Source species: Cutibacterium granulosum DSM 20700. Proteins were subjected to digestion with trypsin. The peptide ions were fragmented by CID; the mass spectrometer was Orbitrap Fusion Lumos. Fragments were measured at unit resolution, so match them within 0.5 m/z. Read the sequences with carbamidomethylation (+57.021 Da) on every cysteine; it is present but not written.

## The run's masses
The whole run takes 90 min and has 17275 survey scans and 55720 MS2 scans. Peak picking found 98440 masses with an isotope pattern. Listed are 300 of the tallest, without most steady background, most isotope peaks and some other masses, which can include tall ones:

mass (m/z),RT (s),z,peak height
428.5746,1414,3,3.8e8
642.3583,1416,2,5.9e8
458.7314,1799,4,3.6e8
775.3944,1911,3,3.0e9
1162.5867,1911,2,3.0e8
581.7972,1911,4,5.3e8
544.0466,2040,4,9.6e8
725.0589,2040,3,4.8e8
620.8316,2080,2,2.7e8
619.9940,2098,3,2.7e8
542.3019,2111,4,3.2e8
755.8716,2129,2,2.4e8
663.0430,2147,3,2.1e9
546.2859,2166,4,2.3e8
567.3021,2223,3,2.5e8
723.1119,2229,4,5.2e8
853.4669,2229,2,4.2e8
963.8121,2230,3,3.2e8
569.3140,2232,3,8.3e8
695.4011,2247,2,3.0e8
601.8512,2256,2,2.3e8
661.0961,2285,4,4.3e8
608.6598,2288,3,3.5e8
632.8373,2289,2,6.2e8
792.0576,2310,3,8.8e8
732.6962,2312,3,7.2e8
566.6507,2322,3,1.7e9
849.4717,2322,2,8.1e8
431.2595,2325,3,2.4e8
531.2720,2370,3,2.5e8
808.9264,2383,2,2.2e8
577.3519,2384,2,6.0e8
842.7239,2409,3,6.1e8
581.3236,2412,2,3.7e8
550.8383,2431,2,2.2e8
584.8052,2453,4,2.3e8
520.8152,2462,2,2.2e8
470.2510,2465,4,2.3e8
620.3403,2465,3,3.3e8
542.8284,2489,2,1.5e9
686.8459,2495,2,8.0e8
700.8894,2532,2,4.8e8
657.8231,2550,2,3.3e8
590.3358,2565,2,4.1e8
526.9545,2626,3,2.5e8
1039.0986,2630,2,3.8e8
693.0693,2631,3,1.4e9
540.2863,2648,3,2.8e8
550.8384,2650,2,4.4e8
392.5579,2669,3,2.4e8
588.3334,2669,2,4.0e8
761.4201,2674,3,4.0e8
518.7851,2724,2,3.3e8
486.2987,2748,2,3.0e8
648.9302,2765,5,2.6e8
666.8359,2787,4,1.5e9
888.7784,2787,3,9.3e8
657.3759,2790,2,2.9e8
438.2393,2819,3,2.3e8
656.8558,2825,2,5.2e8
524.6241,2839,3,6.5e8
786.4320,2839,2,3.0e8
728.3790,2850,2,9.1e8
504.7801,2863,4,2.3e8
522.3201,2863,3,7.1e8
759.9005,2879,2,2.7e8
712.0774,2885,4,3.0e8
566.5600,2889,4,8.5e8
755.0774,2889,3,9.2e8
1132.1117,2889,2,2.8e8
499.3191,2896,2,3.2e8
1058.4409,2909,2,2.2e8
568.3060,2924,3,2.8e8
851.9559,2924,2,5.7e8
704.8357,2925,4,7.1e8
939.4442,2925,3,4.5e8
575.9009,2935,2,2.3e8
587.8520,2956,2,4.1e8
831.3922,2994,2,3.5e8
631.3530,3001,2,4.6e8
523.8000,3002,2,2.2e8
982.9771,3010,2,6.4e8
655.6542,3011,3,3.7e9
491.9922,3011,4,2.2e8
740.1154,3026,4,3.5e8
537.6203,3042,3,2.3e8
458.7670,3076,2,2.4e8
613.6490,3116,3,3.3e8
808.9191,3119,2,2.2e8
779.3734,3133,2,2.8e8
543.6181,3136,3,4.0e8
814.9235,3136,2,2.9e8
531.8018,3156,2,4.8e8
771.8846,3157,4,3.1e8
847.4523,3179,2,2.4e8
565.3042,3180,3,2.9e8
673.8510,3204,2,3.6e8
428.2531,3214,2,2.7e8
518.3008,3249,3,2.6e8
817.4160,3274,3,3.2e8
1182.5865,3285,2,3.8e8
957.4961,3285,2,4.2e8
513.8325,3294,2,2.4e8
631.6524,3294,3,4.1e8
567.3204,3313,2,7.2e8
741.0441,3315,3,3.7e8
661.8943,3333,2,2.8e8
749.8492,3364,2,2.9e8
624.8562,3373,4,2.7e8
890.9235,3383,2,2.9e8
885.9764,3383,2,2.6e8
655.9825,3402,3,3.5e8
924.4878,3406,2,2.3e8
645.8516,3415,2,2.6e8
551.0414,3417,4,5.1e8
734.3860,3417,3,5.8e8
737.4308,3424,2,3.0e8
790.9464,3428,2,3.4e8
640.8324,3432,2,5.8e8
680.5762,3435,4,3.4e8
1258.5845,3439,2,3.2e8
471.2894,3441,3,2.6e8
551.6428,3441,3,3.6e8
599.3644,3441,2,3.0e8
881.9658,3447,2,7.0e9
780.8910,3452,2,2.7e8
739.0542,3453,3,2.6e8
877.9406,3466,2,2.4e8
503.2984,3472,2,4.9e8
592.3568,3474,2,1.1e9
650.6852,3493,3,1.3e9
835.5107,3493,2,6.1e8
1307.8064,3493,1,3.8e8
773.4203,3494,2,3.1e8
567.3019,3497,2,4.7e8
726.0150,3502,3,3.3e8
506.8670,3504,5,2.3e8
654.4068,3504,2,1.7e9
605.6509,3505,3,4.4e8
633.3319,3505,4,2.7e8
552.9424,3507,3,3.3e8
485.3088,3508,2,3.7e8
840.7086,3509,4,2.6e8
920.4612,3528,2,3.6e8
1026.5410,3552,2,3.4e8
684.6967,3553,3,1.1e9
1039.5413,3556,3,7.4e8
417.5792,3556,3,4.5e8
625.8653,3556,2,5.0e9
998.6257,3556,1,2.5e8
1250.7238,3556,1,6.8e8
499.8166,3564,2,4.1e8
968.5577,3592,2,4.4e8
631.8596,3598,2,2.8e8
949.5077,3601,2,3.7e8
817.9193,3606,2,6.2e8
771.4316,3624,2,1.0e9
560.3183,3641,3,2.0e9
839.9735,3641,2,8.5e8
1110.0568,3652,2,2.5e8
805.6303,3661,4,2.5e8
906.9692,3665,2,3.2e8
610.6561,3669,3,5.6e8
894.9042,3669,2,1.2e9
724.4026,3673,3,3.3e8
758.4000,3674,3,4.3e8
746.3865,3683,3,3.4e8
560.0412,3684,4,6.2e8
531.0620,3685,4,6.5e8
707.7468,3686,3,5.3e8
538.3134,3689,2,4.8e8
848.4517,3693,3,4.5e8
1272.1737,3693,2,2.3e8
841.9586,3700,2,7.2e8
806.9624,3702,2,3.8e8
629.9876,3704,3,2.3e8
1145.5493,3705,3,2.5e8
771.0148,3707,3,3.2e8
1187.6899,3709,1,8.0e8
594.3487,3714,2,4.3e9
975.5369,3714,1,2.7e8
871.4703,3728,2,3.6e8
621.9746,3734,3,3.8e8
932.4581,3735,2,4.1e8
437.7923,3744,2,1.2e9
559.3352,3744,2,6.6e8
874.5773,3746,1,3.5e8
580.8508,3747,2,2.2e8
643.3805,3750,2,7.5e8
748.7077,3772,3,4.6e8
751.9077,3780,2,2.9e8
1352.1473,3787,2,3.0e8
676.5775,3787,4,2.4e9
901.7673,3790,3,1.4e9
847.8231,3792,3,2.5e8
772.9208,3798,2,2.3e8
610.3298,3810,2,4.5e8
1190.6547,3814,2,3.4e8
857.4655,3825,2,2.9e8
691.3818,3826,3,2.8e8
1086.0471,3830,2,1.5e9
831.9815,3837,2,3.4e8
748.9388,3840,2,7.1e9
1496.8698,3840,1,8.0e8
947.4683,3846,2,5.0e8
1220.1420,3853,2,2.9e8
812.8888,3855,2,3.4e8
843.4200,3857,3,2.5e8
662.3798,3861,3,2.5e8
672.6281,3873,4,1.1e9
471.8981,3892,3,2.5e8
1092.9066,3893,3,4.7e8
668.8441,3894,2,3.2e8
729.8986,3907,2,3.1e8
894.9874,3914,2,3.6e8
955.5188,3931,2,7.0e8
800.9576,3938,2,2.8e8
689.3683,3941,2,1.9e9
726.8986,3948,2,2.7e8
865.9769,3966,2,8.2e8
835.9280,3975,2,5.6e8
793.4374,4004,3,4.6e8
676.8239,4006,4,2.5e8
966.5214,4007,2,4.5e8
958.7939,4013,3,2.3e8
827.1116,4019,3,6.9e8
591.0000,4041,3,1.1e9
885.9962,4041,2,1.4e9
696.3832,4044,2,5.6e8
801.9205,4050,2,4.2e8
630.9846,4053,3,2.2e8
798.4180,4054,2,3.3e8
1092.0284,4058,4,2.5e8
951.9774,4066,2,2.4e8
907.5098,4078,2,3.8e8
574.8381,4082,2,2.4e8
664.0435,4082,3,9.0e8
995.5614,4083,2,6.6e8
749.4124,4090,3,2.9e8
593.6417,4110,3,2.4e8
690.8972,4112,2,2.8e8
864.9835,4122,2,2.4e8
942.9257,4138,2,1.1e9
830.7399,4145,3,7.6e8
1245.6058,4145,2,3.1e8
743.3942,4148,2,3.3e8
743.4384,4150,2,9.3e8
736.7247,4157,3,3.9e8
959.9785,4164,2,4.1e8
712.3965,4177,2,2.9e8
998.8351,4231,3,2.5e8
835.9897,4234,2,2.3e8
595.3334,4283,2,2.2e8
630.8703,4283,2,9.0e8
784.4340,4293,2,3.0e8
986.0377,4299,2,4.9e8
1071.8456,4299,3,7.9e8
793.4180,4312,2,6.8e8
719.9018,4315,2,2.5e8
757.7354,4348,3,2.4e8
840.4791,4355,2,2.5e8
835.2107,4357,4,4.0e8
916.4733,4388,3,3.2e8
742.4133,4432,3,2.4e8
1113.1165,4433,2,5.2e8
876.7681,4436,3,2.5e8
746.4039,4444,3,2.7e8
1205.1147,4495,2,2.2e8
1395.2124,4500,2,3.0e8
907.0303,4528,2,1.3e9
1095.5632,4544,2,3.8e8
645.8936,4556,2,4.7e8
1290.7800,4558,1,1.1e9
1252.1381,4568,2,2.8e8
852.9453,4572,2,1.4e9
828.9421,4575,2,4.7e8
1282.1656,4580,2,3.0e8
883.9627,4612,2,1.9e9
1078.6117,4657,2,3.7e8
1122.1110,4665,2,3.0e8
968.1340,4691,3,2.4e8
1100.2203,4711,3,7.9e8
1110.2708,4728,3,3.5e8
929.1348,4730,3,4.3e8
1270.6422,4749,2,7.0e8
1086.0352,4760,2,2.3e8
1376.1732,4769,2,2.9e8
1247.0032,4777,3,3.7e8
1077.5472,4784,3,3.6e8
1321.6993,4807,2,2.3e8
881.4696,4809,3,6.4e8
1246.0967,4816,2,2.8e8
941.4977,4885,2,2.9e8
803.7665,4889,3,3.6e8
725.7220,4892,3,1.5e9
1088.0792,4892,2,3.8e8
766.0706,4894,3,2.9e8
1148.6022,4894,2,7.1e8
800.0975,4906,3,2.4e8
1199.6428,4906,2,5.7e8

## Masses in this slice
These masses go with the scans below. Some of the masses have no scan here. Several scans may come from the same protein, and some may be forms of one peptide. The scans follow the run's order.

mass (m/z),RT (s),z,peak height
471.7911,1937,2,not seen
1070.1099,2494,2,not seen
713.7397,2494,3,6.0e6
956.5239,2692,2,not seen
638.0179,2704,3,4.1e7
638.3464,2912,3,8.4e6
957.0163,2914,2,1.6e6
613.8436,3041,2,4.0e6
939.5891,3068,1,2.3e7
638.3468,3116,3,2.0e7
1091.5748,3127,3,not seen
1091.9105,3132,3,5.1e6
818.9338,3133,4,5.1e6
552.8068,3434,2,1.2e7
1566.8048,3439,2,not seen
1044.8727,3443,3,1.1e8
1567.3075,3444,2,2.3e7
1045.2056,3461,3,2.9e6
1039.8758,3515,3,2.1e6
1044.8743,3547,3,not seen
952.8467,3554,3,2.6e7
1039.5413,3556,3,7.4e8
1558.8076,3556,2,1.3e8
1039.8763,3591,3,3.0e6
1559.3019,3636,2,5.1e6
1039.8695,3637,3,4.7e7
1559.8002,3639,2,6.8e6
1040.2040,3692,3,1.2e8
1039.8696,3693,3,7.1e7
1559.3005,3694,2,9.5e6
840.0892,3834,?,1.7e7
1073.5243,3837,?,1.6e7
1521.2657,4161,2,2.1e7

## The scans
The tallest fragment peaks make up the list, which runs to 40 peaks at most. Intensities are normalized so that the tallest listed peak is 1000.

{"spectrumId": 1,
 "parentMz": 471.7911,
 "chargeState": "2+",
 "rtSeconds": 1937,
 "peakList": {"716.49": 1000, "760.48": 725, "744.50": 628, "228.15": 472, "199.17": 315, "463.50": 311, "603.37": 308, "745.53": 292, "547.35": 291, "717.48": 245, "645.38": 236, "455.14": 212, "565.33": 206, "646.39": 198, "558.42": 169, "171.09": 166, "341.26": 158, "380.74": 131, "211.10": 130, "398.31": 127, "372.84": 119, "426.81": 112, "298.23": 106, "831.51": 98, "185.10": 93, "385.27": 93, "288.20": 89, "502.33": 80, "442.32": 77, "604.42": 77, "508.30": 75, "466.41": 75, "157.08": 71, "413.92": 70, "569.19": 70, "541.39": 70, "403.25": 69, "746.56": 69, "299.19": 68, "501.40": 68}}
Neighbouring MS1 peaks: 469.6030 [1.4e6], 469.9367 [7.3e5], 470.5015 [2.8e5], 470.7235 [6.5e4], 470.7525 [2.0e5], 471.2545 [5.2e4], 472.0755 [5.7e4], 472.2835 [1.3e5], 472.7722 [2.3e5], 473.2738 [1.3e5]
Peak assignments: y2 +IR at 288.20; y4 +VN at 501.40; y5 +G at 558.42; y6 +S at 645.38; y7 +V at 744.50; y7(2+) at 372.84; b2 +VV at 199.17; b3 +V at 298.23; b4 +S at 385.27; b5 +G at 442.32; b6 +V at 541.39; y1-18 at 157.08; a2 at 171.09; y7 13C at 745.53
Proposed peptide: VVVSGVNIR, 0.99
From: Large ribosomal subunit protein uL24 (rplX, U1F7Y2)

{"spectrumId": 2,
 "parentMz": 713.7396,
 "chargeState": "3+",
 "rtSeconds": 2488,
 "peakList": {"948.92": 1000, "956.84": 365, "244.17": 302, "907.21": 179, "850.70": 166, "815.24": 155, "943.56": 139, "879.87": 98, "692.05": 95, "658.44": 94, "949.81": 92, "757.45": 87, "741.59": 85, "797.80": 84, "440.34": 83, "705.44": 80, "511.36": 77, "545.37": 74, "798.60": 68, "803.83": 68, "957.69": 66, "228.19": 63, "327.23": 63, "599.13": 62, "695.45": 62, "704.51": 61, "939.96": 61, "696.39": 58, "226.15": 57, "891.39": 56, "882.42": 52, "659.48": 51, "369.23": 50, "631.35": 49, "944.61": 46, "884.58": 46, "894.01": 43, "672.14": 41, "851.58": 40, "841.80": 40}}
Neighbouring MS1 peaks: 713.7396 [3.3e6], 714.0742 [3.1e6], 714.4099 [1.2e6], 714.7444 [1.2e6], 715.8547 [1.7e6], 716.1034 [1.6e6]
Peak assignments: y2 +PK at 244.17; y5 +SVD at 545.37; y6 +L at 658.44; y7 +V at 757.45; y9 +GE at 943.56; y13(2+) at 672.14; y16(2+) +GND at 815.24; y17(2+) +A at 850.70; y18(2+) +I at 907.21; y19(2+) +V at 956.84; b2 +VK at 228.19; b3 +V at 327.23; b4 +I at 440.34; b5 +A at 511.36; b14(2+) at 692.05; b15(2+) +V at 741.59; b16(2+) +L at 797.80; b19(2+) +SVD at 948.92; y2-18 at 226.15; y6 13C at 659.48; y9 13C at 944.61
Proposed peptide: VKVIAGNDKGTIGEVLSVDPK, 0.99
From: Large ribosomal subunit protein uL24 (rplX, U1F7Y2)

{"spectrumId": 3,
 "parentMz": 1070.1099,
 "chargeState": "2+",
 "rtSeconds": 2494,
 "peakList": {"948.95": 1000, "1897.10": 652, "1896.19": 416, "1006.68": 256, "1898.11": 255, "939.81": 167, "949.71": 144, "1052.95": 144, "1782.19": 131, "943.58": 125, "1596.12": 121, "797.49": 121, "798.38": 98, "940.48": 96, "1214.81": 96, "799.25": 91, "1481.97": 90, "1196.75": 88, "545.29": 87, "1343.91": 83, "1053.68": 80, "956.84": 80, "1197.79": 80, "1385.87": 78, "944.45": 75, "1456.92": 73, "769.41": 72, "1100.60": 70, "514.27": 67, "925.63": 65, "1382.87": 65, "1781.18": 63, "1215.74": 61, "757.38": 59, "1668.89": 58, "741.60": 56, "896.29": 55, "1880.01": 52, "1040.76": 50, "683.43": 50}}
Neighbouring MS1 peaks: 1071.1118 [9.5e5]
Same neutral mass as scan 2, at another charge and at about the same time. Recurring here: that scan's b15(2+), b19(2+), y5, y7, y9 and y19(2+).
Peak assignments: y5 at 545.29; y7 +VL at 757.38; y9 +GE at 943.58; y12 +GTI at 1214.81; y19(2+) at 956.84; b8 at 797.49; b12 at 1196.75; b14 +GE at 1382.87; b15 +V at 1481.97; b15(2+) at 741.60; b18 +LSV at 1781.18; b19 +D at 1896.19; b19(2+) at 948.95; b19-18(2+) at 939.81; a8 at 769.41; y9 13C at 944.45; y12 13C at 1215.74
Proposed peptide: VKVIAGNDKGTIGEVLSVDPK, 0.90
From: Large ribosomal subunit protein uL24 (rplX, U1F7Y2)

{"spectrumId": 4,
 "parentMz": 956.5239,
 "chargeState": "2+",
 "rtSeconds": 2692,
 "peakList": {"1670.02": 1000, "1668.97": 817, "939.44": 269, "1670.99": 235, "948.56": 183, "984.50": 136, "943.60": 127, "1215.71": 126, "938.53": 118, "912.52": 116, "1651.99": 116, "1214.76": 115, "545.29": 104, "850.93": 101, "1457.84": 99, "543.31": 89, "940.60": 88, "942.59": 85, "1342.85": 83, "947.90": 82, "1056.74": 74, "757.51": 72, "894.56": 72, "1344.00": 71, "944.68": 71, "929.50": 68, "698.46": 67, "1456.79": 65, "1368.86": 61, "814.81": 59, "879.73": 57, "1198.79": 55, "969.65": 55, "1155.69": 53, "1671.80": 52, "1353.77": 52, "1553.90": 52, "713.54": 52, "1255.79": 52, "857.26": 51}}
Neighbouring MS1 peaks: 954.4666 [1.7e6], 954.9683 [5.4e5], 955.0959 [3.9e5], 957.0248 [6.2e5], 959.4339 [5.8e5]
Compared with scan 2, the neutral mass is about 227.16 Da lighter. Shared peaks include that scan's y5, y7, y9 and y17(2+).
Peak assignments: y5 at 545.29; y7 +VL at 757.51; y9 +GE at 943.60; y10 +I at 1056.74; y12 +GT at 1214.76; y13 +K at 1342.85; y14 +D at 1457.84; y17(2+) +AGN at 850.93; b7 at 698.46; b10 +GTI at 969.65; b12 +GE at 1155.69; b17 at 1668.97; b17-17 at 1651.99; precursor-18(2+) at 947.90; y9 13C at 944.68; y13 13C at 1344.00; b17 13C at 1670.02
Proposed peptide: VIAGNDKGTIGEVLSVDPK, 0.99
From: Large ribosomal subunit protein uL24 (rplX, U1F7Y2)

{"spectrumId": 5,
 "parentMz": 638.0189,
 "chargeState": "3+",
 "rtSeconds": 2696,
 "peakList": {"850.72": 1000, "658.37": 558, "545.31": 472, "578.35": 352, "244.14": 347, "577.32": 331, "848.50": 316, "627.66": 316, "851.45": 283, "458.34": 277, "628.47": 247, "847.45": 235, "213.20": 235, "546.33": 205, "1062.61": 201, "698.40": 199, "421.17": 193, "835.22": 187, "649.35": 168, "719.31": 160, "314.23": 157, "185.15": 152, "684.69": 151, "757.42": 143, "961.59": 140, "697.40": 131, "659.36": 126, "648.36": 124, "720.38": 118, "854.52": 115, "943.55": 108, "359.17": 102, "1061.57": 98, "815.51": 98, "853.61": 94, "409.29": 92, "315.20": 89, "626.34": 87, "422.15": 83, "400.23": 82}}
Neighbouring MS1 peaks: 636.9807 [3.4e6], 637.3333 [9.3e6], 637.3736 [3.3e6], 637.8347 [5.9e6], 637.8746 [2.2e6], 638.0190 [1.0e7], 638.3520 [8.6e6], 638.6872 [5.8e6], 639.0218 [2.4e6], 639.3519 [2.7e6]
Same neutral mass as scan 4, at another charge and at about the same time. Shared peaks include scan 4's b7, y5, y7, y9 and y17(2+).
Peak assignments: y2 +PK at 244.14; y3 +D at 359.17; y4 +V at 458.34; y5 +S at 545.31; y6 +L at 658.37; y7 +V at 757.42; y9 +GE at 943.55; y17(2+) at 850.72; b2 +VI at 213.20; b7 at 698.40; b12(2+) at 578.35; b13(2+) +V at 627.66; b14(2+) +L at 684.69; b17(2+) +SVD at 835.22; a2 at 185.15; y5 13C at 546.33; y6 13C at 659.36
Proposed peptide: VIAGNDKGTIGEVLSVDPK, 0.99
From: Large ribosomal subunit protein uL24 (rplX, U1F7Y2)

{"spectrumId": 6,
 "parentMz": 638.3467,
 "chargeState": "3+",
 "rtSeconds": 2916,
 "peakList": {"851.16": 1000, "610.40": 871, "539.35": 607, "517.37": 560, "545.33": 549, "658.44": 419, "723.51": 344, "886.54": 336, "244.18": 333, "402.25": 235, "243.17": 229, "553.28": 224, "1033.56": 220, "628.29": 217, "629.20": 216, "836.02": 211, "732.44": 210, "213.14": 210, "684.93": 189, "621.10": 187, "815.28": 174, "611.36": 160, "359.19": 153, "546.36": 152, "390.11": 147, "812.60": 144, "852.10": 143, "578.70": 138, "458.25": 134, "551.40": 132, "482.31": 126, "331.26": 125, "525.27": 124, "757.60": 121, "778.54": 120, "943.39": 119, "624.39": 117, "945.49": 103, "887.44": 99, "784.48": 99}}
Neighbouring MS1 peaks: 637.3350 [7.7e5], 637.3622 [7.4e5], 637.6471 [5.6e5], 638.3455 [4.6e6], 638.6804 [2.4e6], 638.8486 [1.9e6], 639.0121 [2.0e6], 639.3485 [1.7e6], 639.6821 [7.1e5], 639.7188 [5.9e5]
Against scan 5, this peptide measures about 0.98 Da heavier. Shared peaks include that scan's y2, y3, y4, y5, y6, y7, y9 and y17(2+).
Peak assignments: y2 +PK at 244.18; y3 +D at 359.19; y4 +V at 458.25; y5 +S at 545.33; y6 +L at 658.44; y7 +V at 757.60; y8 +E at 886.54; y9 +G at 943.39; y15(3+) at 525.27; y17(2+) +AG at 851.16; b2 +VI at 213.14; b13(2+) at 628.29; b14(2+) +L at 684.93; b6-18 at 553.28; y5 13C at 546.36; y8 13C at 887.44
Proposed peptide: VIAGN[Deamidated]DKGTIGEVLSVDPK, 0.85
From: Large ribosomal subunit protein uL24 (rplX, U1F7Y2)

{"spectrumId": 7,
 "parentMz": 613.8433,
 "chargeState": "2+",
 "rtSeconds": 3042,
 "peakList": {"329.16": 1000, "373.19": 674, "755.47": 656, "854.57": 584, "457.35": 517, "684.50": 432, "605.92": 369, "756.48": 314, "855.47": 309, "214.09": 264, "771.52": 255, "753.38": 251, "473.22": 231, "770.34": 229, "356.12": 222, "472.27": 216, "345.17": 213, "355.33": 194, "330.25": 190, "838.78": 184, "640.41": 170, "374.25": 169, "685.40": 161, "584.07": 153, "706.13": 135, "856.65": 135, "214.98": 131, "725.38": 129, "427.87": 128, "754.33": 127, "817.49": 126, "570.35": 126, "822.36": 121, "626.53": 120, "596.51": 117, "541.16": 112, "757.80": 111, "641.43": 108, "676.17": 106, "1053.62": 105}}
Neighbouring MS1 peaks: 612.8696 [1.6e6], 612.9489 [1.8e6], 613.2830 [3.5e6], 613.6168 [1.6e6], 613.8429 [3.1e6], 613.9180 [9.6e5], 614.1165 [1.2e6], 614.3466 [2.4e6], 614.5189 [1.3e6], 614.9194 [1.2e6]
Peak assignments: -
Proposed peptide: not identified

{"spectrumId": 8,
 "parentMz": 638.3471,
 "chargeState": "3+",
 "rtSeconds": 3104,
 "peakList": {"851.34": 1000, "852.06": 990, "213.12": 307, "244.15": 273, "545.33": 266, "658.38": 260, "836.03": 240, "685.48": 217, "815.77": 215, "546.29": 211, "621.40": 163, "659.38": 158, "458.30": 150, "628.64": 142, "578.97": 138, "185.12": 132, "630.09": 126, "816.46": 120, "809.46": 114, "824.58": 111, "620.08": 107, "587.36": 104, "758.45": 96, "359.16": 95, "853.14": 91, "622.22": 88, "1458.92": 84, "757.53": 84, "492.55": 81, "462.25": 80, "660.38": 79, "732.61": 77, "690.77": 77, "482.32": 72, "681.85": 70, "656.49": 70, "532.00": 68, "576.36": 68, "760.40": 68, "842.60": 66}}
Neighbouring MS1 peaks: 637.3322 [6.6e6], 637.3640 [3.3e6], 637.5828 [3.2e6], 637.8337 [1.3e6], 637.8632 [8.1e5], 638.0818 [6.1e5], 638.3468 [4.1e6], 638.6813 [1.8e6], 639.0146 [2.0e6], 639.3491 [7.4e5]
Same precursor as scan 6, but 3 min later. The peaks in common include that scan's b13(2+), y2, y3, y4, y5, y6, y7 and y17(2+).
Peak assignments: y2 +PK at 244.15; y3 +D at 359.16; y4 +V at 458.30; y5 +S at 545.33; y6 +L at 658.38; y7 +V at 757.53; y16(2+) at 815.77; y17(2+) +A at 851.34; b2 +VI at 213.12; b12(2+) at 578.97; b13(2+) +V at 628.64; a2 at 185.12
Proposed peptide: VIAGN[Deamidated]DKGTIGEVLSVDPK, 0.55
From: Large ribosomal subunit protein uL24 (rplX, U1F7Y2), if the peptide is right

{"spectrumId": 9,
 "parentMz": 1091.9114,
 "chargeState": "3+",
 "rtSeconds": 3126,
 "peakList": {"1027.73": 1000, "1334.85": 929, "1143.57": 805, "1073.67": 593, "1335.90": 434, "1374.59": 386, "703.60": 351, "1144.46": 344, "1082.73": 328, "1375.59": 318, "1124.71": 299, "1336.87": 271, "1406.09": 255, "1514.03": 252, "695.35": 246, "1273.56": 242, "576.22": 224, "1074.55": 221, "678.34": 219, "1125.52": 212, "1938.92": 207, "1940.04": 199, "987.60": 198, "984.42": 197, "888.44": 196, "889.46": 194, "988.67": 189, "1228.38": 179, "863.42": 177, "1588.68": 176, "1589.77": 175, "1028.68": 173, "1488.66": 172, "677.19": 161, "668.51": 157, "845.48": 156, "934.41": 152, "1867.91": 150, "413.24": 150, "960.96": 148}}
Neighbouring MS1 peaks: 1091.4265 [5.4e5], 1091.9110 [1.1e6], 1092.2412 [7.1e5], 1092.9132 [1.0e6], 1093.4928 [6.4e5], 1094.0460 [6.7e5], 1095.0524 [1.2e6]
Peak assignments: y8 at 888.44; y9 +V at 987.60; y10 +H at 1124.71; y12 +PI at 1334.85; y13(2+) +A at 703.60; b19 at 1867.91; b19(2+) at 934.41; b20 +A at 1938.92; b20-18(2+) at 960.96; b11 or b23(2+) at 1143.57; y12 13C at 1335.90; b20 13C at 1940.04
Proposed peptide: REMPNAQGGTTPGGIISAEAPIHVSNVQLVTK picked at isotope +1, 0.60
From: Large ribosomal subunit protein uL24 (rplX, U1F7Y2), if the peptide is right

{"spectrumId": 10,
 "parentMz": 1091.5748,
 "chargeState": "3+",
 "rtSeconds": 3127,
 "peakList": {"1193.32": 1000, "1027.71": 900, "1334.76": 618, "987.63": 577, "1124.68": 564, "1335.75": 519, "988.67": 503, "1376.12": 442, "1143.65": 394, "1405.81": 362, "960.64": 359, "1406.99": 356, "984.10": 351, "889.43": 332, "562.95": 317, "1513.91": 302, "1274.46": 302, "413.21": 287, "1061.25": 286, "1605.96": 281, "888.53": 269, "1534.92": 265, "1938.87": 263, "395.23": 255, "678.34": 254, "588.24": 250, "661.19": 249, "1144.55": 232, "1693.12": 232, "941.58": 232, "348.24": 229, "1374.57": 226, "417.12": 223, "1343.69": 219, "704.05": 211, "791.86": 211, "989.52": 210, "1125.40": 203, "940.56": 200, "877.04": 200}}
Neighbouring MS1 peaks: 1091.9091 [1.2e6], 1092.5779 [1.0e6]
Peak assignments: y5 at 588.24; y8 +SNV at 888.53; y9 +V at 987.63; y10 +H at 1124.68; y10(2+) at 562.95; y12 +PI at 1334.76; y13 +A at 1405.81; y14 +E at 1534.92; y15 +A at 1605.96; y16 +S at 1693.12; b3 +REM at 417.12; b9 at 941.58; b20 at 1938.87; b24(2+) at 1193.32; b23(2+) or b11 at 1143.65; y12 13C at 1335.75; y13 13C at 1406.99
Proposed peptide: REMPNAQGGTTPGGIISAEAPIHVSNVQLVTK, 0.90
From: Large ribosomal subunit protein uL24 (rplX, U1F7Y2)

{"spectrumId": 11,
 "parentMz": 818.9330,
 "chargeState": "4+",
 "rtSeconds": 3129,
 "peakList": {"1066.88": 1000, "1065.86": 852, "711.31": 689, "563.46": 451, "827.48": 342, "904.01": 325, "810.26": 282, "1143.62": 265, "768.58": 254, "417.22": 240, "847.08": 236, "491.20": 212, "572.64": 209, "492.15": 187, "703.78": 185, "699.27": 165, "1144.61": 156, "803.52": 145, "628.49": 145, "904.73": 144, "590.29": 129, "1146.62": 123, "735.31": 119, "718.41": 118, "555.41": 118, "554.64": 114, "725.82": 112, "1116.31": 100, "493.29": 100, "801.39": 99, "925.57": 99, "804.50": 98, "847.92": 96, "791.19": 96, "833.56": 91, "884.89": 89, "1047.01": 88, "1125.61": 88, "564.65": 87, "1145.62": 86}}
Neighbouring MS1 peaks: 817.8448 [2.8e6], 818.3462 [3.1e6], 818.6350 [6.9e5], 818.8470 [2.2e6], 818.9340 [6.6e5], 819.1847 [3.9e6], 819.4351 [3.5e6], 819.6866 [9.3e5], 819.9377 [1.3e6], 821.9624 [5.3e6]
Peak assignments: y15(2+) at 803.52; y16(2+) +S at 847.08; y21(2+) at 1065.86; y22(2+) +T at 1116.31; b3 +REM at 417.22; b5 +PN at 628.49; b6 +A at 699.27; b7 +Q at 827.48; b11 at 1143.62; b11(2+) at 572.64; b16(2+) at 791.19; b11-18 at 1125.61; b19-18(2+) at 925.57; b11 13C at 1144.61
Proposed peptide: REMPNAQGGTTPGGIISAEAPIHVSNVQLVTK, 0.90
From: Large ribosomal subunit protein uL24 (rplX, U1F7Y2)

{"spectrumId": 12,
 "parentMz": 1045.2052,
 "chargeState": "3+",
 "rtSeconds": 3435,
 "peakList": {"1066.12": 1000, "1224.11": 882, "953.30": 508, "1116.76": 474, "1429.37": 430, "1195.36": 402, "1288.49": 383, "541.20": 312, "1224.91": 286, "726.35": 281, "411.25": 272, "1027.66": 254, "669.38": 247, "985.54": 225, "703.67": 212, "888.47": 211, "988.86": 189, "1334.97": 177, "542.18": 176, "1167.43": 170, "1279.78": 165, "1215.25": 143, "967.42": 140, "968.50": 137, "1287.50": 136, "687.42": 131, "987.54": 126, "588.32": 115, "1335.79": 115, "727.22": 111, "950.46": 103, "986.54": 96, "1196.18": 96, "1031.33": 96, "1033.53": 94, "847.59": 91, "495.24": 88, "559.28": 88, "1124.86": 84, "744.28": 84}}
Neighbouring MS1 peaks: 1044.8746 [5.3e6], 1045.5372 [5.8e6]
Peak assignments: -
Proposed peptide: none found

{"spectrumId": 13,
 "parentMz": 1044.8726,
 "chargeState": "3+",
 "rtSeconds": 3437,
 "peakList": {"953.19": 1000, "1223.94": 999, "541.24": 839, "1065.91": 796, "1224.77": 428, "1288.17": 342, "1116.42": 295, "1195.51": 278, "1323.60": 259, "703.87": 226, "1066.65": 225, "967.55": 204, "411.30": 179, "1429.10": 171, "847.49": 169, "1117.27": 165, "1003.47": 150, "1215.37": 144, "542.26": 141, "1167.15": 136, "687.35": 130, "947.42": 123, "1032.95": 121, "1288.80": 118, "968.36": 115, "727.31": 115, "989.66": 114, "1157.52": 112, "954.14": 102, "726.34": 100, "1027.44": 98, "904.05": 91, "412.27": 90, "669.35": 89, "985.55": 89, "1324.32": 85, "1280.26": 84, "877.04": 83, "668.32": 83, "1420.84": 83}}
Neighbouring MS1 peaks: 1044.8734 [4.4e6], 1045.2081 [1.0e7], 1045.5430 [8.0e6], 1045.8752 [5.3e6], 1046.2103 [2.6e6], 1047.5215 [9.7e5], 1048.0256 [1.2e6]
Relative to scan 11, this peptide measures about 140.11 Da lighter. Shared peaks include scan 11's y21(2+) and y22(2+). Moved by the same mass: that scan's b11 to 1003.47 (b10 here).
Peak assignments: y21(2+) at 1065.91; y22(2+) +T at 1116.42; y24(2+) +GT at 1195.51; y26(2+) +QG at 1288.17; y27(2+) +A at 1323.60; y29(2+) +PN at 1429.10; y29(3+) at 953.19; b10 at 1003.47; b12 +PG at 1157.52; b5-18 at 541.24; b7-18 at 726.34; b7-17 at 727.31; b10-18 at 985.55; b6-18 or y6-18 at 669.35; b6 or y6 at 687.35; y25(2+) or b25(2+) at 1223.94
Proposed peptide: EM[Oxidation]PNAQGGTTPGGIISAEAPIHVSNVQLVTK, 0.90
From: Large ribosomal subunit protein uL24 (rplX, U1F7Y2)

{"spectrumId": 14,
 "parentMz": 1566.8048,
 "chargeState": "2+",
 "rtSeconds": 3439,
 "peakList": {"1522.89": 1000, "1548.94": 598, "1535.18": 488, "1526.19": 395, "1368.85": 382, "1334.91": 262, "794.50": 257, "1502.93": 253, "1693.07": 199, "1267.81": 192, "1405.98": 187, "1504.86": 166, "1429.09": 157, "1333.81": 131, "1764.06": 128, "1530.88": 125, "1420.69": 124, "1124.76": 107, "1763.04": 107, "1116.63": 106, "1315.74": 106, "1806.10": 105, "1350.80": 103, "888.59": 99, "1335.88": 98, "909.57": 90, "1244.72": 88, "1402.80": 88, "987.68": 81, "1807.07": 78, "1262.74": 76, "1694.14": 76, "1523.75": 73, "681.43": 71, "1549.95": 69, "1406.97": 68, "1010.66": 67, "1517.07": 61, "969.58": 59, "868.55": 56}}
Against scan 10, the neutral mass is about 140.11 Da lighter. The peaks in common include scan 10's y8, y9, y10, y12, y13, y14 and y16.
Peak assignments: y8 at 888.59; y9 +V at 987.68; y10 +H at 1124.76; y12 +PI at 1334.91; y13 +A at 1405.98; y14 +E at 1535.18; y16 +SA at 1693.07; y17 +I at 1806.10; y29(2+) at 1429.09; y9-18 at 969.58; y14-18 at 1517.07; y12 13C at 1335.88; y13 13C at 1406.97; y16 13C at 1694.14; y17 13C at 1807.07
Proposed peptide: EM[Oxidation]PNAQGGTTPGGIISAEAPIHVSNVQLVTK, 0.90
From: Large ribosomal subunit protein uL24 (rplX, U1F7Y2)

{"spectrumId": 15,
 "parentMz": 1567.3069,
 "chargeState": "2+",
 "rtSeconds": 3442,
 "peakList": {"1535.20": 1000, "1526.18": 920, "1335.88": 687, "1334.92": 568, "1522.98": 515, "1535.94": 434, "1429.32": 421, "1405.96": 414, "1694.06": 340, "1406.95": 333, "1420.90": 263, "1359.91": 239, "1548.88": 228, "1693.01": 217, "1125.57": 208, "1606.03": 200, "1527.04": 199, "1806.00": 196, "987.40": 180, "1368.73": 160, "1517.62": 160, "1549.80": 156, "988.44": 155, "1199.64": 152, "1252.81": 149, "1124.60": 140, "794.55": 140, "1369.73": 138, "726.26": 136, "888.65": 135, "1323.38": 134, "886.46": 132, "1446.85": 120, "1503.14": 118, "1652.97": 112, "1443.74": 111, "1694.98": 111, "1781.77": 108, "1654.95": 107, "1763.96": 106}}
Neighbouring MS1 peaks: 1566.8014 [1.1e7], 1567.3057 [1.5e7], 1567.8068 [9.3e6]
Relative to scan 14, the neutral mass is about 1.00 Da heavier. Recurring here: scan 14's y8, y12, y13, y16, y17 and y29(2+).
Peak assignments: y8 at 888.65; y12 at 1334.92; y13 +A at 1405.96; y15 +AE at 1606.03; y16 +S at 1693.01; y17 +I at 1806.00; y27(2+) at 1323.38; y29(2+) +PN[Deamidated] at 1429.32; y30(2+) +M[Oxidation] at 1503.14; y15-18(2+) at 794.55; b9-17 at 886.46; b10-17 at 987.40; y13 13C at 1406.95
Proposed peptide: EM[Oxidation]PN[Deamidated]AQGGTTPGGIISAEAPIHVSNVQLVTK, 0.70; or EM[Oxidation]PNAQGGTTPGGIISAEAPIHVSNVQLVTK picked at isotope +1, 0.10; or EM[Oxidation]PNAQ[Deamidated]GGTTPGGIISAEAPIHVSNVQLVTK, 0.05
A deamidated peptide is hard to tell from a heavier isotope of the unmodified one.
From: Large ribosomal subunit protein uL24 (rplX, U1F7Y2)

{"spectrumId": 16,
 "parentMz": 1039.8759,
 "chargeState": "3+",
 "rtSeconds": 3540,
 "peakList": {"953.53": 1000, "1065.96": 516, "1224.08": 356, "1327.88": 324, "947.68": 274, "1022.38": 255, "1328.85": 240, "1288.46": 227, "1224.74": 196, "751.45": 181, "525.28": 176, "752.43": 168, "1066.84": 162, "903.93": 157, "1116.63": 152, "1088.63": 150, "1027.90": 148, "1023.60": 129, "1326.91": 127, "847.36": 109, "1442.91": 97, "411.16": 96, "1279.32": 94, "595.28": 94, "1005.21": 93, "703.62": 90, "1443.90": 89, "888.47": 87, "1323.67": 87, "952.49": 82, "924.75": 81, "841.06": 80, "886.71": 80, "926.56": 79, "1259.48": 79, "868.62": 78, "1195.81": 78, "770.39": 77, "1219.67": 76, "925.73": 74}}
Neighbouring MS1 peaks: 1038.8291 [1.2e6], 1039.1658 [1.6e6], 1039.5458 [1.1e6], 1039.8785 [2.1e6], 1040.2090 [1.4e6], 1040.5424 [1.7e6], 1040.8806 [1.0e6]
Peak assignments: y17(2+) at 903.93; y22(2+) at 1116.63; y24(2+) +GT at 1195.81; y25(2+) +G at 1224.08; y26(2+) +Q at 1288.46; y27(2+) +A at 1323.67; y29(3+) +PN at 953.53; y26-18(2+) at 1279.32; b5-18 at 525.28; y16(2+) or b18-18(2+) at 847.36; y21(2+) or b22(2+) at 1065.96
Proposed peptide: EMPNAQGGTTPGGIISAEAPIHVSN[Deamidated]VQLVTK, 0.35; or EMPNAQGGTTPGGIISAEAPIHVSNVQ[Deamidated]LVTK, 0.20
Positional isomers that this scan does not fully resolve.
From: Large ribosomal subunit protein uL24 (rplX, U1F7Y2), if the peptide is right

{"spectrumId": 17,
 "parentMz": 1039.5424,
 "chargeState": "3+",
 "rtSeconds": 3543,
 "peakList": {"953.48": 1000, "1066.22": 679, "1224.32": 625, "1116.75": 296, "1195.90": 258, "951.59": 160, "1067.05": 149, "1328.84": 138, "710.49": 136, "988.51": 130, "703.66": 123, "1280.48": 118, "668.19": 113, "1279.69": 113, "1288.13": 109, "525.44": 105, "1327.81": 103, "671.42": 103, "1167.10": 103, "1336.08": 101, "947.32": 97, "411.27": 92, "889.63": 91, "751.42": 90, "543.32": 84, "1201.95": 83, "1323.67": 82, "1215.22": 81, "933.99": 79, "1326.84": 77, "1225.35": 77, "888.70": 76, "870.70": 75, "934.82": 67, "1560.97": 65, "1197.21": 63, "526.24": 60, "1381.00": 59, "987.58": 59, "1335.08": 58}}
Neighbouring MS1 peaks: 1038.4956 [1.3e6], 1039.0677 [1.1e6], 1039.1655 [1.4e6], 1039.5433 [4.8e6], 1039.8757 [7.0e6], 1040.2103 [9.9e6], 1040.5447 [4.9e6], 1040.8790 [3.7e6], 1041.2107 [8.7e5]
Peak assignments: y8 at 888.70; y12(2+) at 668.19; y23(2+) at 1167.10; y26(2+) +QGG at 1288.13; y27(2+) +A at 1323.67; b5 at 543.32; b6 +Q at 671.42; y8-18 at 870.70; y13(2+) or b15-18(2+) at 703.66
Proposed peptide: EMPNAQGGTTPGGIISAEAPIHVSNVQLVTK, 0.90
From: Large ribosomal subunit protein uL24 (rplX, U1F7Y2)

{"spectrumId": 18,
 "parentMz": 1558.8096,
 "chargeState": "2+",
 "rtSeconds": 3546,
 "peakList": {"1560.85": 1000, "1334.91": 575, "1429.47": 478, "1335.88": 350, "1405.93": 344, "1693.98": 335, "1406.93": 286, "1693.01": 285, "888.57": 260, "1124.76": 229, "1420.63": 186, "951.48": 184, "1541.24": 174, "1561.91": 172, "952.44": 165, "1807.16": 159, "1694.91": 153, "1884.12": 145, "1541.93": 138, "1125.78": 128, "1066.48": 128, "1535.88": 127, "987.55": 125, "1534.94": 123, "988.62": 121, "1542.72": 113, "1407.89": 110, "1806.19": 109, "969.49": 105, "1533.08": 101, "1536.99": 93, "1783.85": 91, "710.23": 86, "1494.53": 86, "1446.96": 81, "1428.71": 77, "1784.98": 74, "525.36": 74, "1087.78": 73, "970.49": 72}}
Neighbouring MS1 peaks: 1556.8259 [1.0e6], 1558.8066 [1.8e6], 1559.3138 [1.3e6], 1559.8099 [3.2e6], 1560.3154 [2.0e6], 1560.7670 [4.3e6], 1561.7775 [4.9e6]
Against scan 14, the neutral mass is about 15.99 Da lighter. The peaks in common include that scan's y8, y10, y12, y13, y14, y16, y17 and y29(2+).
Peak assignments: y8 at 888.57; y10 +HV at 1124.76; y12 +PI at 1334.91; y13 +A at 1405.93; y14 +E at 1534.94; y16 +SA at 1693.01; y17 +I at 1806.19; y29(2+) at 1428.71; y30(2+) +M at 1494.53; b10 at 987.55; b5-18 at 525.36; b7-18 at 710.23; b10-18 at 969.49; b11-18 at 1066.48; b18-18 at 1693.98; y10 13C at 1125.78; y12 13C at 1335.88; y13 13C at 1406.93; y14 13C at 1535.88; b18-18 13C at 1694.91
Proposed peptide: EMPNAQGGTTPGGIISAEAPIHVSNVQLVTK, 0.90
From: Large ribosomal subunit protein uL24 (rplX, U1F7Y2)

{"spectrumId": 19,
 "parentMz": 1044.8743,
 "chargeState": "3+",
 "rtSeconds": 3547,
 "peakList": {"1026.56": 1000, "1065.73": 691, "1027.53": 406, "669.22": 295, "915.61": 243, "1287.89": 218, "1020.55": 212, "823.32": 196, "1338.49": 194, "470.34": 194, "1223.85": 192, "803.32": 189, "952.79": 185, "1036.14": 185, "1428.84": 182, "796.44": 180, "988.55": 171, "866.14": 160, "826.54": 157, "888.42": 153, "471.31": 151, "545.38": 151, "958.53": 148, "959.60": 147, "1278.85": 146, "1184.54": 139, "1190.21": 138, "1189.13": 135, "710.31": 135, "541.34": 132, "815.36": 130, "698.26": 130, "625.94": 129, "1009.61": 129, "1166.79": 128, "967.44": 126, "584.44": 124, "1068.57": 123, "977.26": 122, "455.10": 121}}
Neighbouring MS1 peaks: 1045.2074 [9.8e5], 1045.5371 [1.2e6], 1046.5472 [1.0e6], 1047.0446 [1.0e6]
Same precursor as scan 13, but 2 min later. The peaks in common include that scan's y21(2+), y26(2+) and y29(2+).
Peak assignments: y8 at 888.42; y15(2+) at 803.32; y19(2+) at 988.55; y21(2+) +PG at 1065.73; y26(2+) at 1287.89; y29(2+) +PNA at 1428.84; y26-18(2+) at 1278.85; b6-18 at 669.22; y23(2+) or b24(2+) at 1166.79; y25(2+) or b25(2+) at 1223.85
Proposed peptide: EM[Oxidation]PNAQGGTTPGGIISAEAPIHVSNVQLVTK, 0.90
From: Large ribosomal subunit protein uL24 (rplX, U1F7Y2)

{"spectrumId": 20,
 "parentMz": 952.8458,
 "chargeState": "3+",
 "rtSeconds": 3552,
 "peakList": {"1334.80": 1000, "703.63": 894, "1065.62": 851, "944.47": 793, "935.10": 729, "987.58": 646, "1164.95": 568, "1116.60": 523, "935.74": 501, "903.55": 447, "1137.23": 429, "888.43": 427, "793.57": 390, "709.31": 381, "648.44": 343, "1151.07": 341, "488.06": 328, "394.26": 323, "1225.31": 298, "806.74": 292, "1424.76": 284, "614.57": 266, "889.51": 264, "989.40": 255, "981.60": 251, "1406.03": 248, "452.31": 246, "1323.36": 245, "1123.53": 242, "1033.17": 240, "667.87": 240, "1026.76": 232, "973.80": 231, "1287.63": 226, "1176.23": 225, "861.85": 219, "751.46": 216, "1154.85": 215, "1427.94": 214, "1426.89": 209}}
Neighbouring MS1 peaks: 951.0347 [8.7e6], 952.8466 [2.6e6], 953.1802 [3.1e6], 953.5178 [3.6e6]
Compared with scan 18, this peptide measures about 260.09 Da lighter. The peaks in common include that scan's y8, y12 and y13.
Peak assignments: y8 at 888.43; y9 +V at 987.58; y12 +PIH at 1334.80; y12(2+) at 667.87; y13 +A at 1406.03; y13(2+) at 703.63; y17(2+) at 903.55; y21(2+) at 1065.62; y22(2+) +T at 1116.60; y26(2+) at 1287.63; y27(2+) +A at 1323.36; b20(2+) at 935.74; b8-18 at 709.31; y8 13C at 889.51
Proposed peptide: PNAQGGTTPGGIISAEAPIHVSNVQLVTK, 0.90
From: Large ribosomal subunit protein uL24 (rplX, U1F7Y2)

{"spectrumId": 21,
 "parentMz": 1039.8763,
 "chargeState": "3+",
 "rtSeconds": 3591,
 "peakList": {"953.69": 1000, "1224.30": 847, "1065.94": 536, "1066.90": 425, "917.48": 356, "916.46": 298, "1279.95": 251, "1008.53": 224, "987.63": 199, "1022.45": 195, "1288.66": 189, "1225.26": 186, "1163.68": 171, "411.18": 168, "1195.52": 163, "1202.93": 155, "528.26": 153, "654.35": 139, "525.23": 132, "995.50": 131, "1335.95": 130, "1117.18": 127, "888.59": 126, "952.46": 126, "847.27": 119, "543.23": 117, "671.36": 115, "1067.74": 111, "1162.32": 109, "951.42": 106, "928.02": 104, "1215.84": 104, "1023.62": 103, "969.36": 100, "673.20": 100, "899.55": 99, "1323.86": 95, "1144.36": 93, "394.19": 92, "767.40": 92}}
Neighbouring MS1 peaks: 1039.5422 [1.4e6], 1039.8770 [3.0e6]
Against scan 17, this peptide measures about 1.00 Da heavier. The peaks in common include scan 17's b5, b6 and y27(2+).
Peak assignments: y12 at 1335.95; y24(2+) at 1195.52; y25(2+) +G at 1224.30; y26(2+) +Q at 1288.66; y27(2+) +A at 1323.86; b5 at 543.23; b6 +Q at 671.36; b5-18 at 525.23; b8-18 at 767.40; b10-18 at 969.36; y16(2+) or b18-18(2+) at 847.27; b22(2+) or y21(2+) at 1065.94
Proposed peptide: EMPNAQGGTTPGGIISAEAPIHVSN[Deamidated]VQLVTK, 0.65; or EMPNAQGGTTPGGIISAEAPIHVSNVQ[Deamidated]LVTK, 0.15; or EMPNAQGGTTPGGIISAEAPIHVSNVQLVTK picked at isotope +1, 0.10
A deamidated peptide is hard to tell from a heavier isotope of the unmodified one.
From: Large ribosomal subunit protein uL24 (rplX, U1F7Y2)

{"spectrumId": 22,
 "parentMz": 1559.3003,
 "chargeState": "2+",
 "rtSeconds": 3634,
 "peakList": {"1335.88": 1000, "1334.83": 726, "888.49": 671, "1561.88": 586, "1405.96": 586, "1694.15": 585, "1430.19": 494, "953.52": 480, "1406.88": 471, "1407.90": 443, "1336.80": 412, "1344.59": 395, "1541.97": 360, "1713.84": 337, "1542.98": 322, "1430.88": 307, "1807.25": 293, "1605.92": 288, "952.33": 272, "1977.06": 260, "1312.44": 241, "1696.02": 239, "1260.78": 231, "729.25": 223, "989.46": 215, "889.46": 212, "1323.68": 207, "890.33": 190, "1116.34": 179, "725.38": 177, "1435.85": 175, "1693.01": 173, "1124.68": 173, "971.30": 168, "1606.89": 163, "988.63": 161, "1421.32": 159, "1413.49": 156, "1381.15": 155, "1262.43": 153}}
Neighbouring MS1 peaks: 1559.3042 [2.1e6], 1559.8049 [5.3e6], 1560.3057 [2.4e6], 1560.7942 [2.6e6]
Peak assignments: y8 at 888.49; y10 +HV at 1124.68; y12 +PI at 1334.83; y13 +A at 1405.96; y15 +AE at 1605.92; y16 +S at 1693.01; y19(2+) +GII at 988.63; y22(2+) +TPG at 1116.34; y27(2+) at 1323.68; y28(2+) +N at 1381.15; b7 at 729.25; b14 at 1312.44; b29(2+) at 1435.85; b10-17 at 971.30; y8 13C at 889.46; y13 13C at 1406.88; y15 13C at 1606.89
Proposed peptide: EMPNAQ[Deamidated]GGTTPGGIISAEAPIHVSNVQLVTK, 0.45; or EMPN[Deamidated]AQGGTTPGGIISAEAPIHVSNVQLVTK, 0.40
Positional isomers that this scan does not fully resolve.
From: Large ribosomal subunit protein uL24 (rplX, U1F7Y2)

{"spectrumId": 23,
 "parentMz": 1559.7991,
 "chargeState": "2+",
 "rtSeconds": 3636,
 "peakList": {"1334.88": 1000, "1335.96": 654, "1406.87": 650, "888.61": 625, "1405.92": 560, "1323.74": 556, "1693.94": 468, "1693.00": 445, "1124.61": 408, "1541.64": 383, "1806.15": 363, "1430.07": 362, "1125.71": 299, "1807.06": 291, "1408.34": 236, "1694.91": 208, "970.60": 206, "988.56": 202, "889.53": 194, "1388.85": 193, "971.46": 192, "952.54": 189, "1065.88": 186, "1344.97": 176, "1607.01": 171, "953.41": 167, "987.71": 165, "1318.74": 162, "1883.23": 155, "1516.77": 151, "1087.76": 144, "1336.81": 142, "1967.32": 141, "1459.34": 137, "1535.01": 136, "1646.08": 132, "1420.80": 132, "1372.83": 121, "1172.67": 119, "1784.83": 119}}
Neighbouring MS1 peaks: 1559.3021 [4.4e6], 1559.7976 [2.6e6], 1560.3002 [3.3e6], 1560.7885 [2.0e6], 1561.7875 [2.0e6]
Compared with scan 18, the neutral mass is about 1.98 Da heavier. The peaks in common include that scan's y8, y10, y12, y13, y14, y16 and y17.
Peak assignments: y8 at 888.61; y9 +V at 987.71; y10 +H at 1124.61; y12 +PI at 1334.88; y13 +A at 1405.92; y14 +E at 1535.01; y16 +SA at 1693.00; y17 +I at 1806.15; y19(2+) +GI at 988.56; y21(2+) +PG at 1065.88; y27(2+) at 1323.74; y29(2+) +PN[Deamidated] at 1430.07; b19 at 1784.83; y9-17 at 970.60; y13-17 at 1388.85; y29-18(2+) at 1420.80; a13 at 1172.67; y8 13C at 889.53; y10 13C at 1125.71; y12 13C at 1335.96; y16 13C at 1693.94; y17 13C at 1807.06
Proposed peptide: EMPN[Deamidated]AQ[Deamidated]GGTTPGGIISAEAPIHVSNVQLVTK, 0.75; or EMPN[Deamidated]AQGGTTPGGIISAEAPIHVSNVQLVTK picked at isotope +1, 0.10
From: Large ribosomal subunit protein uL24 (rplX, U1F7Y2)

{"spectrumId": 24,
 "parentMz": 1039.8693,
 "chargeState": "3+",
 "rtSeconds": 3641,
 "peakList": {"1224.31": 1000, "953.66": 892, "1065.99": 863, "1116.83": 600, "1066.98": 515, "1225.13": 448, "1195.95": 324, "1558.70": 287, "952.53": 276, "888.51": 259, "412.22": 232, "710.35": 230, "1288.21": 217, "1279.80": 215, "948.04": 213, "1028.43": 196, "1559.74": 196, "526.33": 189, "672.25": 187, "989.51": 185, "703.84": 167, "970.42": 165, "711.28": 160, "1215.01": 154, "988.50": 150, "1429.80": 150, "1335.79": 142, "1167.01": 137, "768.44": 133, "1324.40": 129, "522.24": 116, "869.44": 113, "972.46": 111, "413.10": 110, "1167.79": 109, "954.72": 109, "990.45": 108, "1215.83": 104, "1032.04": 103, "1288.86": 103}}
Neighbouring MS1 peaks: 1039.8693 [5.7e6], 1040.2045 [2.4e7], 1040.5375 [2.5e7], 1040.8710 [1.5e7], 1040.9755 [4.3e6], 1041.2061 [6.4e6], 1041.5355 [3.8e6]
Against scan 13, this peptide measures about 15.01 Da lighter. The peaks in common include scan 13's y22(2+), y24(2+), y26(2+) and y29(3+).
Peak assignments: y9 at 988.50; y12 +PIH at 1335.79; y19(2+) at 989.51; y22(2+) +TPG at 1116.83; y23(2+) +T at 1167.01; y24(2+) +G at 1195.95; y25(2+) +G at 1224.31; y26(2+) +Q at 1288.21; y29(3+) +PNA at 953.66; b5-17 at 526.33; b7-18 at 710.35; b9-17 at 869.44; b15-18(2+) or y13(2+) at 703.84; y14(2+) or b8-17 at 768.44; b10-17 or y9-18 at 970.42; y21(2+) or b22(2+) at 1065.99
Proposed peptide: EMPNAQGGTTPGGIISAEAPIHVSN[Deamidated]VQLVTK, 0.50; or EMPNAQGGTTPGGIISAEAPIHVSNVQ[Deamidated]LVTK, 0.25
Positional isomers that this scan does not fully resolve.
From: Large ribosomal subunit protein uL24 (rplX, U1F7Y2), if the peptide is right

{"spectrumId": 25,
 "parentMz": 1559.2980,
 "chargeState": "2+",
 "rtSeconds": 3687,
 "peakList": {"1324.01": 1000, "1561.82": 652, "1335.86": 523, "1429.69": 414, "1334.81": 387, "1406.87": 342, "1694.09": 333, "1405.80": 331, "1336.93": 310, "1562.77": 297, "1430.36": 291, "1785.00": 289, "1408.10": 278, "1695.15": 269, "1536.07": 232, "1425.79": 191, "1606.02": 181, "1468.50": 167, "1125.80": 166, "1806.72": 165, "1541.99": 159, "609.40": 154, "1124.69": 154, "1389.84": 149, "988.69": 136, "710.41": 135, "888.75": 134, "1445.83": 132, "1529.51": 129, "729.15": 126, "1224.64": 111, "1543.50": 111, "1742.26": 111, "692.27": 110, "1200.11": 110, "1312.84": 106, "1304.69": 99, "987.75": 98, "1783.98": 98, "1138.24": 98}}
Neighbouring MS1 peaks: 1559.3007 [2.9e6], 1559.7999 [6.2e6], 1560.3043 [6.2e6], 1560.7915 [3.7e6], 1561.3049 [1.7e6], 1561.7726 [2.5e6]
Peak assignments: y8 at 888.75; y9 +V at 987.75; y10 +H at 1124.69; y12 +PI at 1334.81; y13 +A at 1405.80; y15 +AE at 1606.02; y29(2+) at 1429.69; b7 at 729.15; b14 at 1312.84; b15 +I at 1425.79; b19 at 1783.98; y19(2+) or b10 at 988.69; y13 13C at 1406.87
Proposed peptide: EMPN[Deamidated]AQGGTTPGGIISAEAPIHVSNVQLVTK, 0.45; or EMPNAQ[Deamidated]GGTTPGGIISAEAPIHVSNVQLVTK, 0.30
Positional isomers that this scan does not fully resolve.
From: Large ribosomal subunit protein uL24 (rplX, U1F7Y2), if the peptide is right

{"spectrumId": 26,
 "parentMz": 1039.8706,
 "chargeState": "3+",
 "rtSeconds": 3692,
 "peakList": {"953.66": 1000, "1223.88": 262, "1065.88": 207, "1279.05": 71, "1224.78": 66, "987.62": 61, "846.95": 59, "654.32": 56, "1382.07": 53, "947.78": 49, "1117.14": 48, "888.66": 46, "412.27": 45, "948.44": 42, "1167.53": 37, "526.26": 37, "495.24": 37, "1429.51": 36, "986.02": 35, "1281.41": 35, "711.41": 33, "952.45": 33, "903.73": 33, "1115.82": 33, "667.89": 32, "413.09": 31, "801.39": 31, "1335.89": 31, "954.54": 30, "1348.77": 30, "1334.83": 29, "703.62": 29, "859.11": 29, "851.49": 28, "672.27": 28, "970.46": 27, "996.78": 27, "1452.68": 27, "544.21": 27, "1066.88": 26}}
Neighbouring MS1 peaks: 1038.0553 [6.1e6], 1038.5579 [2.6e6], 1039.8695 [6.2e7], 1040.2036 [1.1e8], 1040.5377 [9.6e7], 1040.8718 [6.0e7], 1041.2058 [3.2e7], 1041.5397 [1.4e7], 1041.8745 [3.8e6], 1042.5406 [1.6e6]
Compared with scan 14, the neutral mass is about 15.01 Da lighter. The peaks in common include scan 14's y8, y9, y12 and y29(2+).
Peak assignments: y7 at 801.39; y8 +S at 888.66; y9 +V at 987.62; y12 +PIH at 1334.83; y12(2+) at 667.89; y13(2+) +A at 703.62; y16(2+) +SAE at 846.95; y17(2+) +I at 903.73; y25(2+) at 1223.88; y29(2+) at 1429.51; y29(3+) at 953.66; b5 at 544.21; b6 +Q at 672.27; b5-18 at 526.26; b6-18 at 654.32; y21(2+) or b22(2+) at 1065.88
Proposed peptide: EMPN[Deamidated]AQGGTTPGGIISAEAPIHVSNVQLVTK, 0.75; or EMPNAQ[Deamidated]GGTTPGGIISAEAPIHVSNVQLVTK, 0.10
Positional isomers that this scan does not fully resolve.
From: Large ribosomal subunit protein uL24 (rplX, U1F7Y2)

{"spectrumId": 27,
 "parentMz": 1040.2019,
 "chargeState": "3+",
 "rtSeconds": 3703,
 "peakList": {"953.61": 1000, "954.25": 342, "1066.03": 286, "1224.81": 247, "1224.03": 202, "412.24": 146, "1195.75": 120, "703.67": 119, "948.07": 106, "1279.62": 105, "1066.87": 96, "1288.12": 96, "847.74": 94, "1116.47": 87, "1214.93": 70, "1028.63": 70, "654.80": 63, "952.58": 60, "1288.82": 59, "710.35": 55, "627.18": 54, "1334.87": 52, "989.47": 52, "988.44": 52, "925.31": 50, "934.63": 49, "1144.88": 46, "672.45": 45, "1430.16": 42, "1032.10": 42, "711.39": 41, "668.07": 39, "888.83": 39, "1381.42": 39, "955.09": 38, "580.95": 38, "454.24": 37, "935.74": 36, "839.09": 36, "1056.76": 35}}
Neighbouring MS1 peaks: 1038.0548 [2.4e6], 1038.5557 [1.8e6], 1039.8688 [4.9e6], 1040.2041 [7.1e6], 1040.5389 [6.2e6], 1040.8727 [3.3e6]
Peak assignments: y22(2+) at 1116.47; y24(2+) +GT at 1195.75; y25(2+) +G at 1224.03; y26(2+) +Q at 1288.12; y29(3+) +PNA at 953.61; b4-18 at 454.24; b7-18 at 710.35; b15-18(2+) or y13(2+) at 703.67; y16(2+) or b18-18(2+) at 847.74; y26-18(2+) or y26-17(2+) at 1279.62
Proposed peptide: EMPNAQGGTTPGGIISAEAPIHVSN[Deamidated]VQLVTK picked at isotope +1, 0.40; or EMPN[Deamidated]AQGGTTPGGIISAEAPIHVSN[Deamidated]VQLVTK, 0.15; or EMPNAQ[Deamidated]GGTTPGGIISAEAPIHVSN[Deamidated]VQLVTK, 0.15; or EMPN[Deamidated]AQGGTTPGGIISAEAPIHVSNVQ[Deamidated]LVTK, 0.10
From: Large ribosomal subunit protein uL24 (rplX, U1F7Y2), if the peptide is right

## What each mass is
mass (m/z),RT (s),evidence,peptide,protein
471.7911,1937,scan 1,VVVSGVNIR,rplX
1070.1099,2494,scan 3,VKVIAGNDKGTIGEVLSVDPK,rplX
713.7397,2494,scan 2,VKVIAGNDKGTIGEVLSVDPK,rplX
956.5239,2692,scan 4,VIAGNDKGTIGEVLSVDPK,rplX
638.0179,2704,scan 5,VIAGNDKGTIGEVLSVDPK,rplX
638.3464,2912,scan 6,VIAGN[Deamidated]DKGTIGEVLSVDPK,rplX
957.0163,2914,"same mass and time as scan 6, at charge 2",VIAGN[Deamidated]DKGTIGEVLSVDPK,rplX
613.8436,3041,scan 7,not assigned,-
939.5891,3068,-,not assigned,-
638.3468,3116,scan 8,VIAGN[Deamidated]DKGTIGEVLSVDPK (uncertain),"rplX, if the peptide is right"
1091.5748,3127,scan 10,REMPNAQGGTTPGGIISAEAPIHVSNVQLVTK,rplX
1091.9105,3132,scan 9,REMPNAQGGTTPGGIISAEAPIHVSNVQLVTK picked at isotope +1 (uncertain),"rplX, if the peptide is right"
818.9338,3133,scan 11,REMPNAQGGTTPGGIISAEAPIHVSNVQLVTK,rplX
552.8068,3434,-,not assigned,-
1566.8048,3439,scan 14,EM[Oxidation]PNAQGGTTPGGIISAEAPIHVSNVQLVTK,rplX
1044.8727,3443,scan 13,EM[Oxidation]PNAQGGTTPGGIISAEAPIHVSNVQLVTK,rplX
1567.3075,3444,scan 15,EM[Oxidation]PN[Deamidated]AQGGTTPGGIISAEAPIHVSNVQLVTK (uncertain),rplX
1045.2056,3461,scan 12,not assigned,-
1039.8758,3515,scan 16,EMPNAQGGTTPGGIISAEAPIHVSN[Deamidated]VQLVTK (only a guess),"rplX, if the peptide is right"
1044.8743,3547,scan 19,EM[Oxidation]PNAQGGTTPGGIISAEAPIHVSNVQLVTK,rplX
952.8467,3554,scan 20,PNAQGGTTPGGIISAEAPIHVSNVQLVTK,rplX
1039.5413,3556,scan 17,EMPNAQGGTTPGGIISAEAPIHVSNVQLVTK,rplX
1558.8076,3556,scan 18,EMPNAQGGTTPGGIISAEAPIHVSNVQLVTK,rplX
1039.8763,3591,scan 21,EMPNAQGGTTPGGIISAEAPIHVSN[Deamidated]VQLVTK (uncertain),rplX
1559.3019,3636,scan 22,EMPNAQ[Deamidated]GGTTPGGIISAEAPIHVSNVQLVTK (site uncertain),rplX
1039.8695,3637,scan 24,EMPNAQGGTTPGGIISAEAPIHVSN[Deamidated]VQLVTK (uncertain),"rplX, if the peptide is right"
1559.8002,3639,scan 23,EMPN[Deamidated]AQ[Deamidated]GGTTPGGIISAEAPIHVSNVQLVTK (modification uncertain),rplX
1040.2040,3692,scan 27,EMPNAQGGTTPGGIISAEAPIHVSN[Deamidated]VQLVTK picked at isotope +1 (only a guess),"rplX, if the peptide is right"
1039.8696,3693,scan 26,EMPN[Deamidated]AQGGTTPGGIISAEAPIHVSNVQLVTK (site uncertain),rplX
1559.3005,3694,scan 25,EMPN[Deamidated]AQGGTTPGGIISAEAPIHVSNVQLVTK (only a guess),"rplX, if the peptide is right"
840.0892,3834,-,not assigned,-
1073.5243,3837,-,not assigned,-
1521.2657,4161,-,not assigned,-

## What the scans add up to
- Scans 1, 2, 3, 4, 5, 6, 10, 11, 13, 14, 15, 17, 18, 19, 20, 21, 22, 23 and 26: 6 peptides of Large ribosomal subunit protein uL24 (rplX, U1F7Y2). These scans cover residues 12-32, 36-44 and 49-80 of its 122 residues. Scans 8, 9, 16, 24, 25 and 27 may belong here too.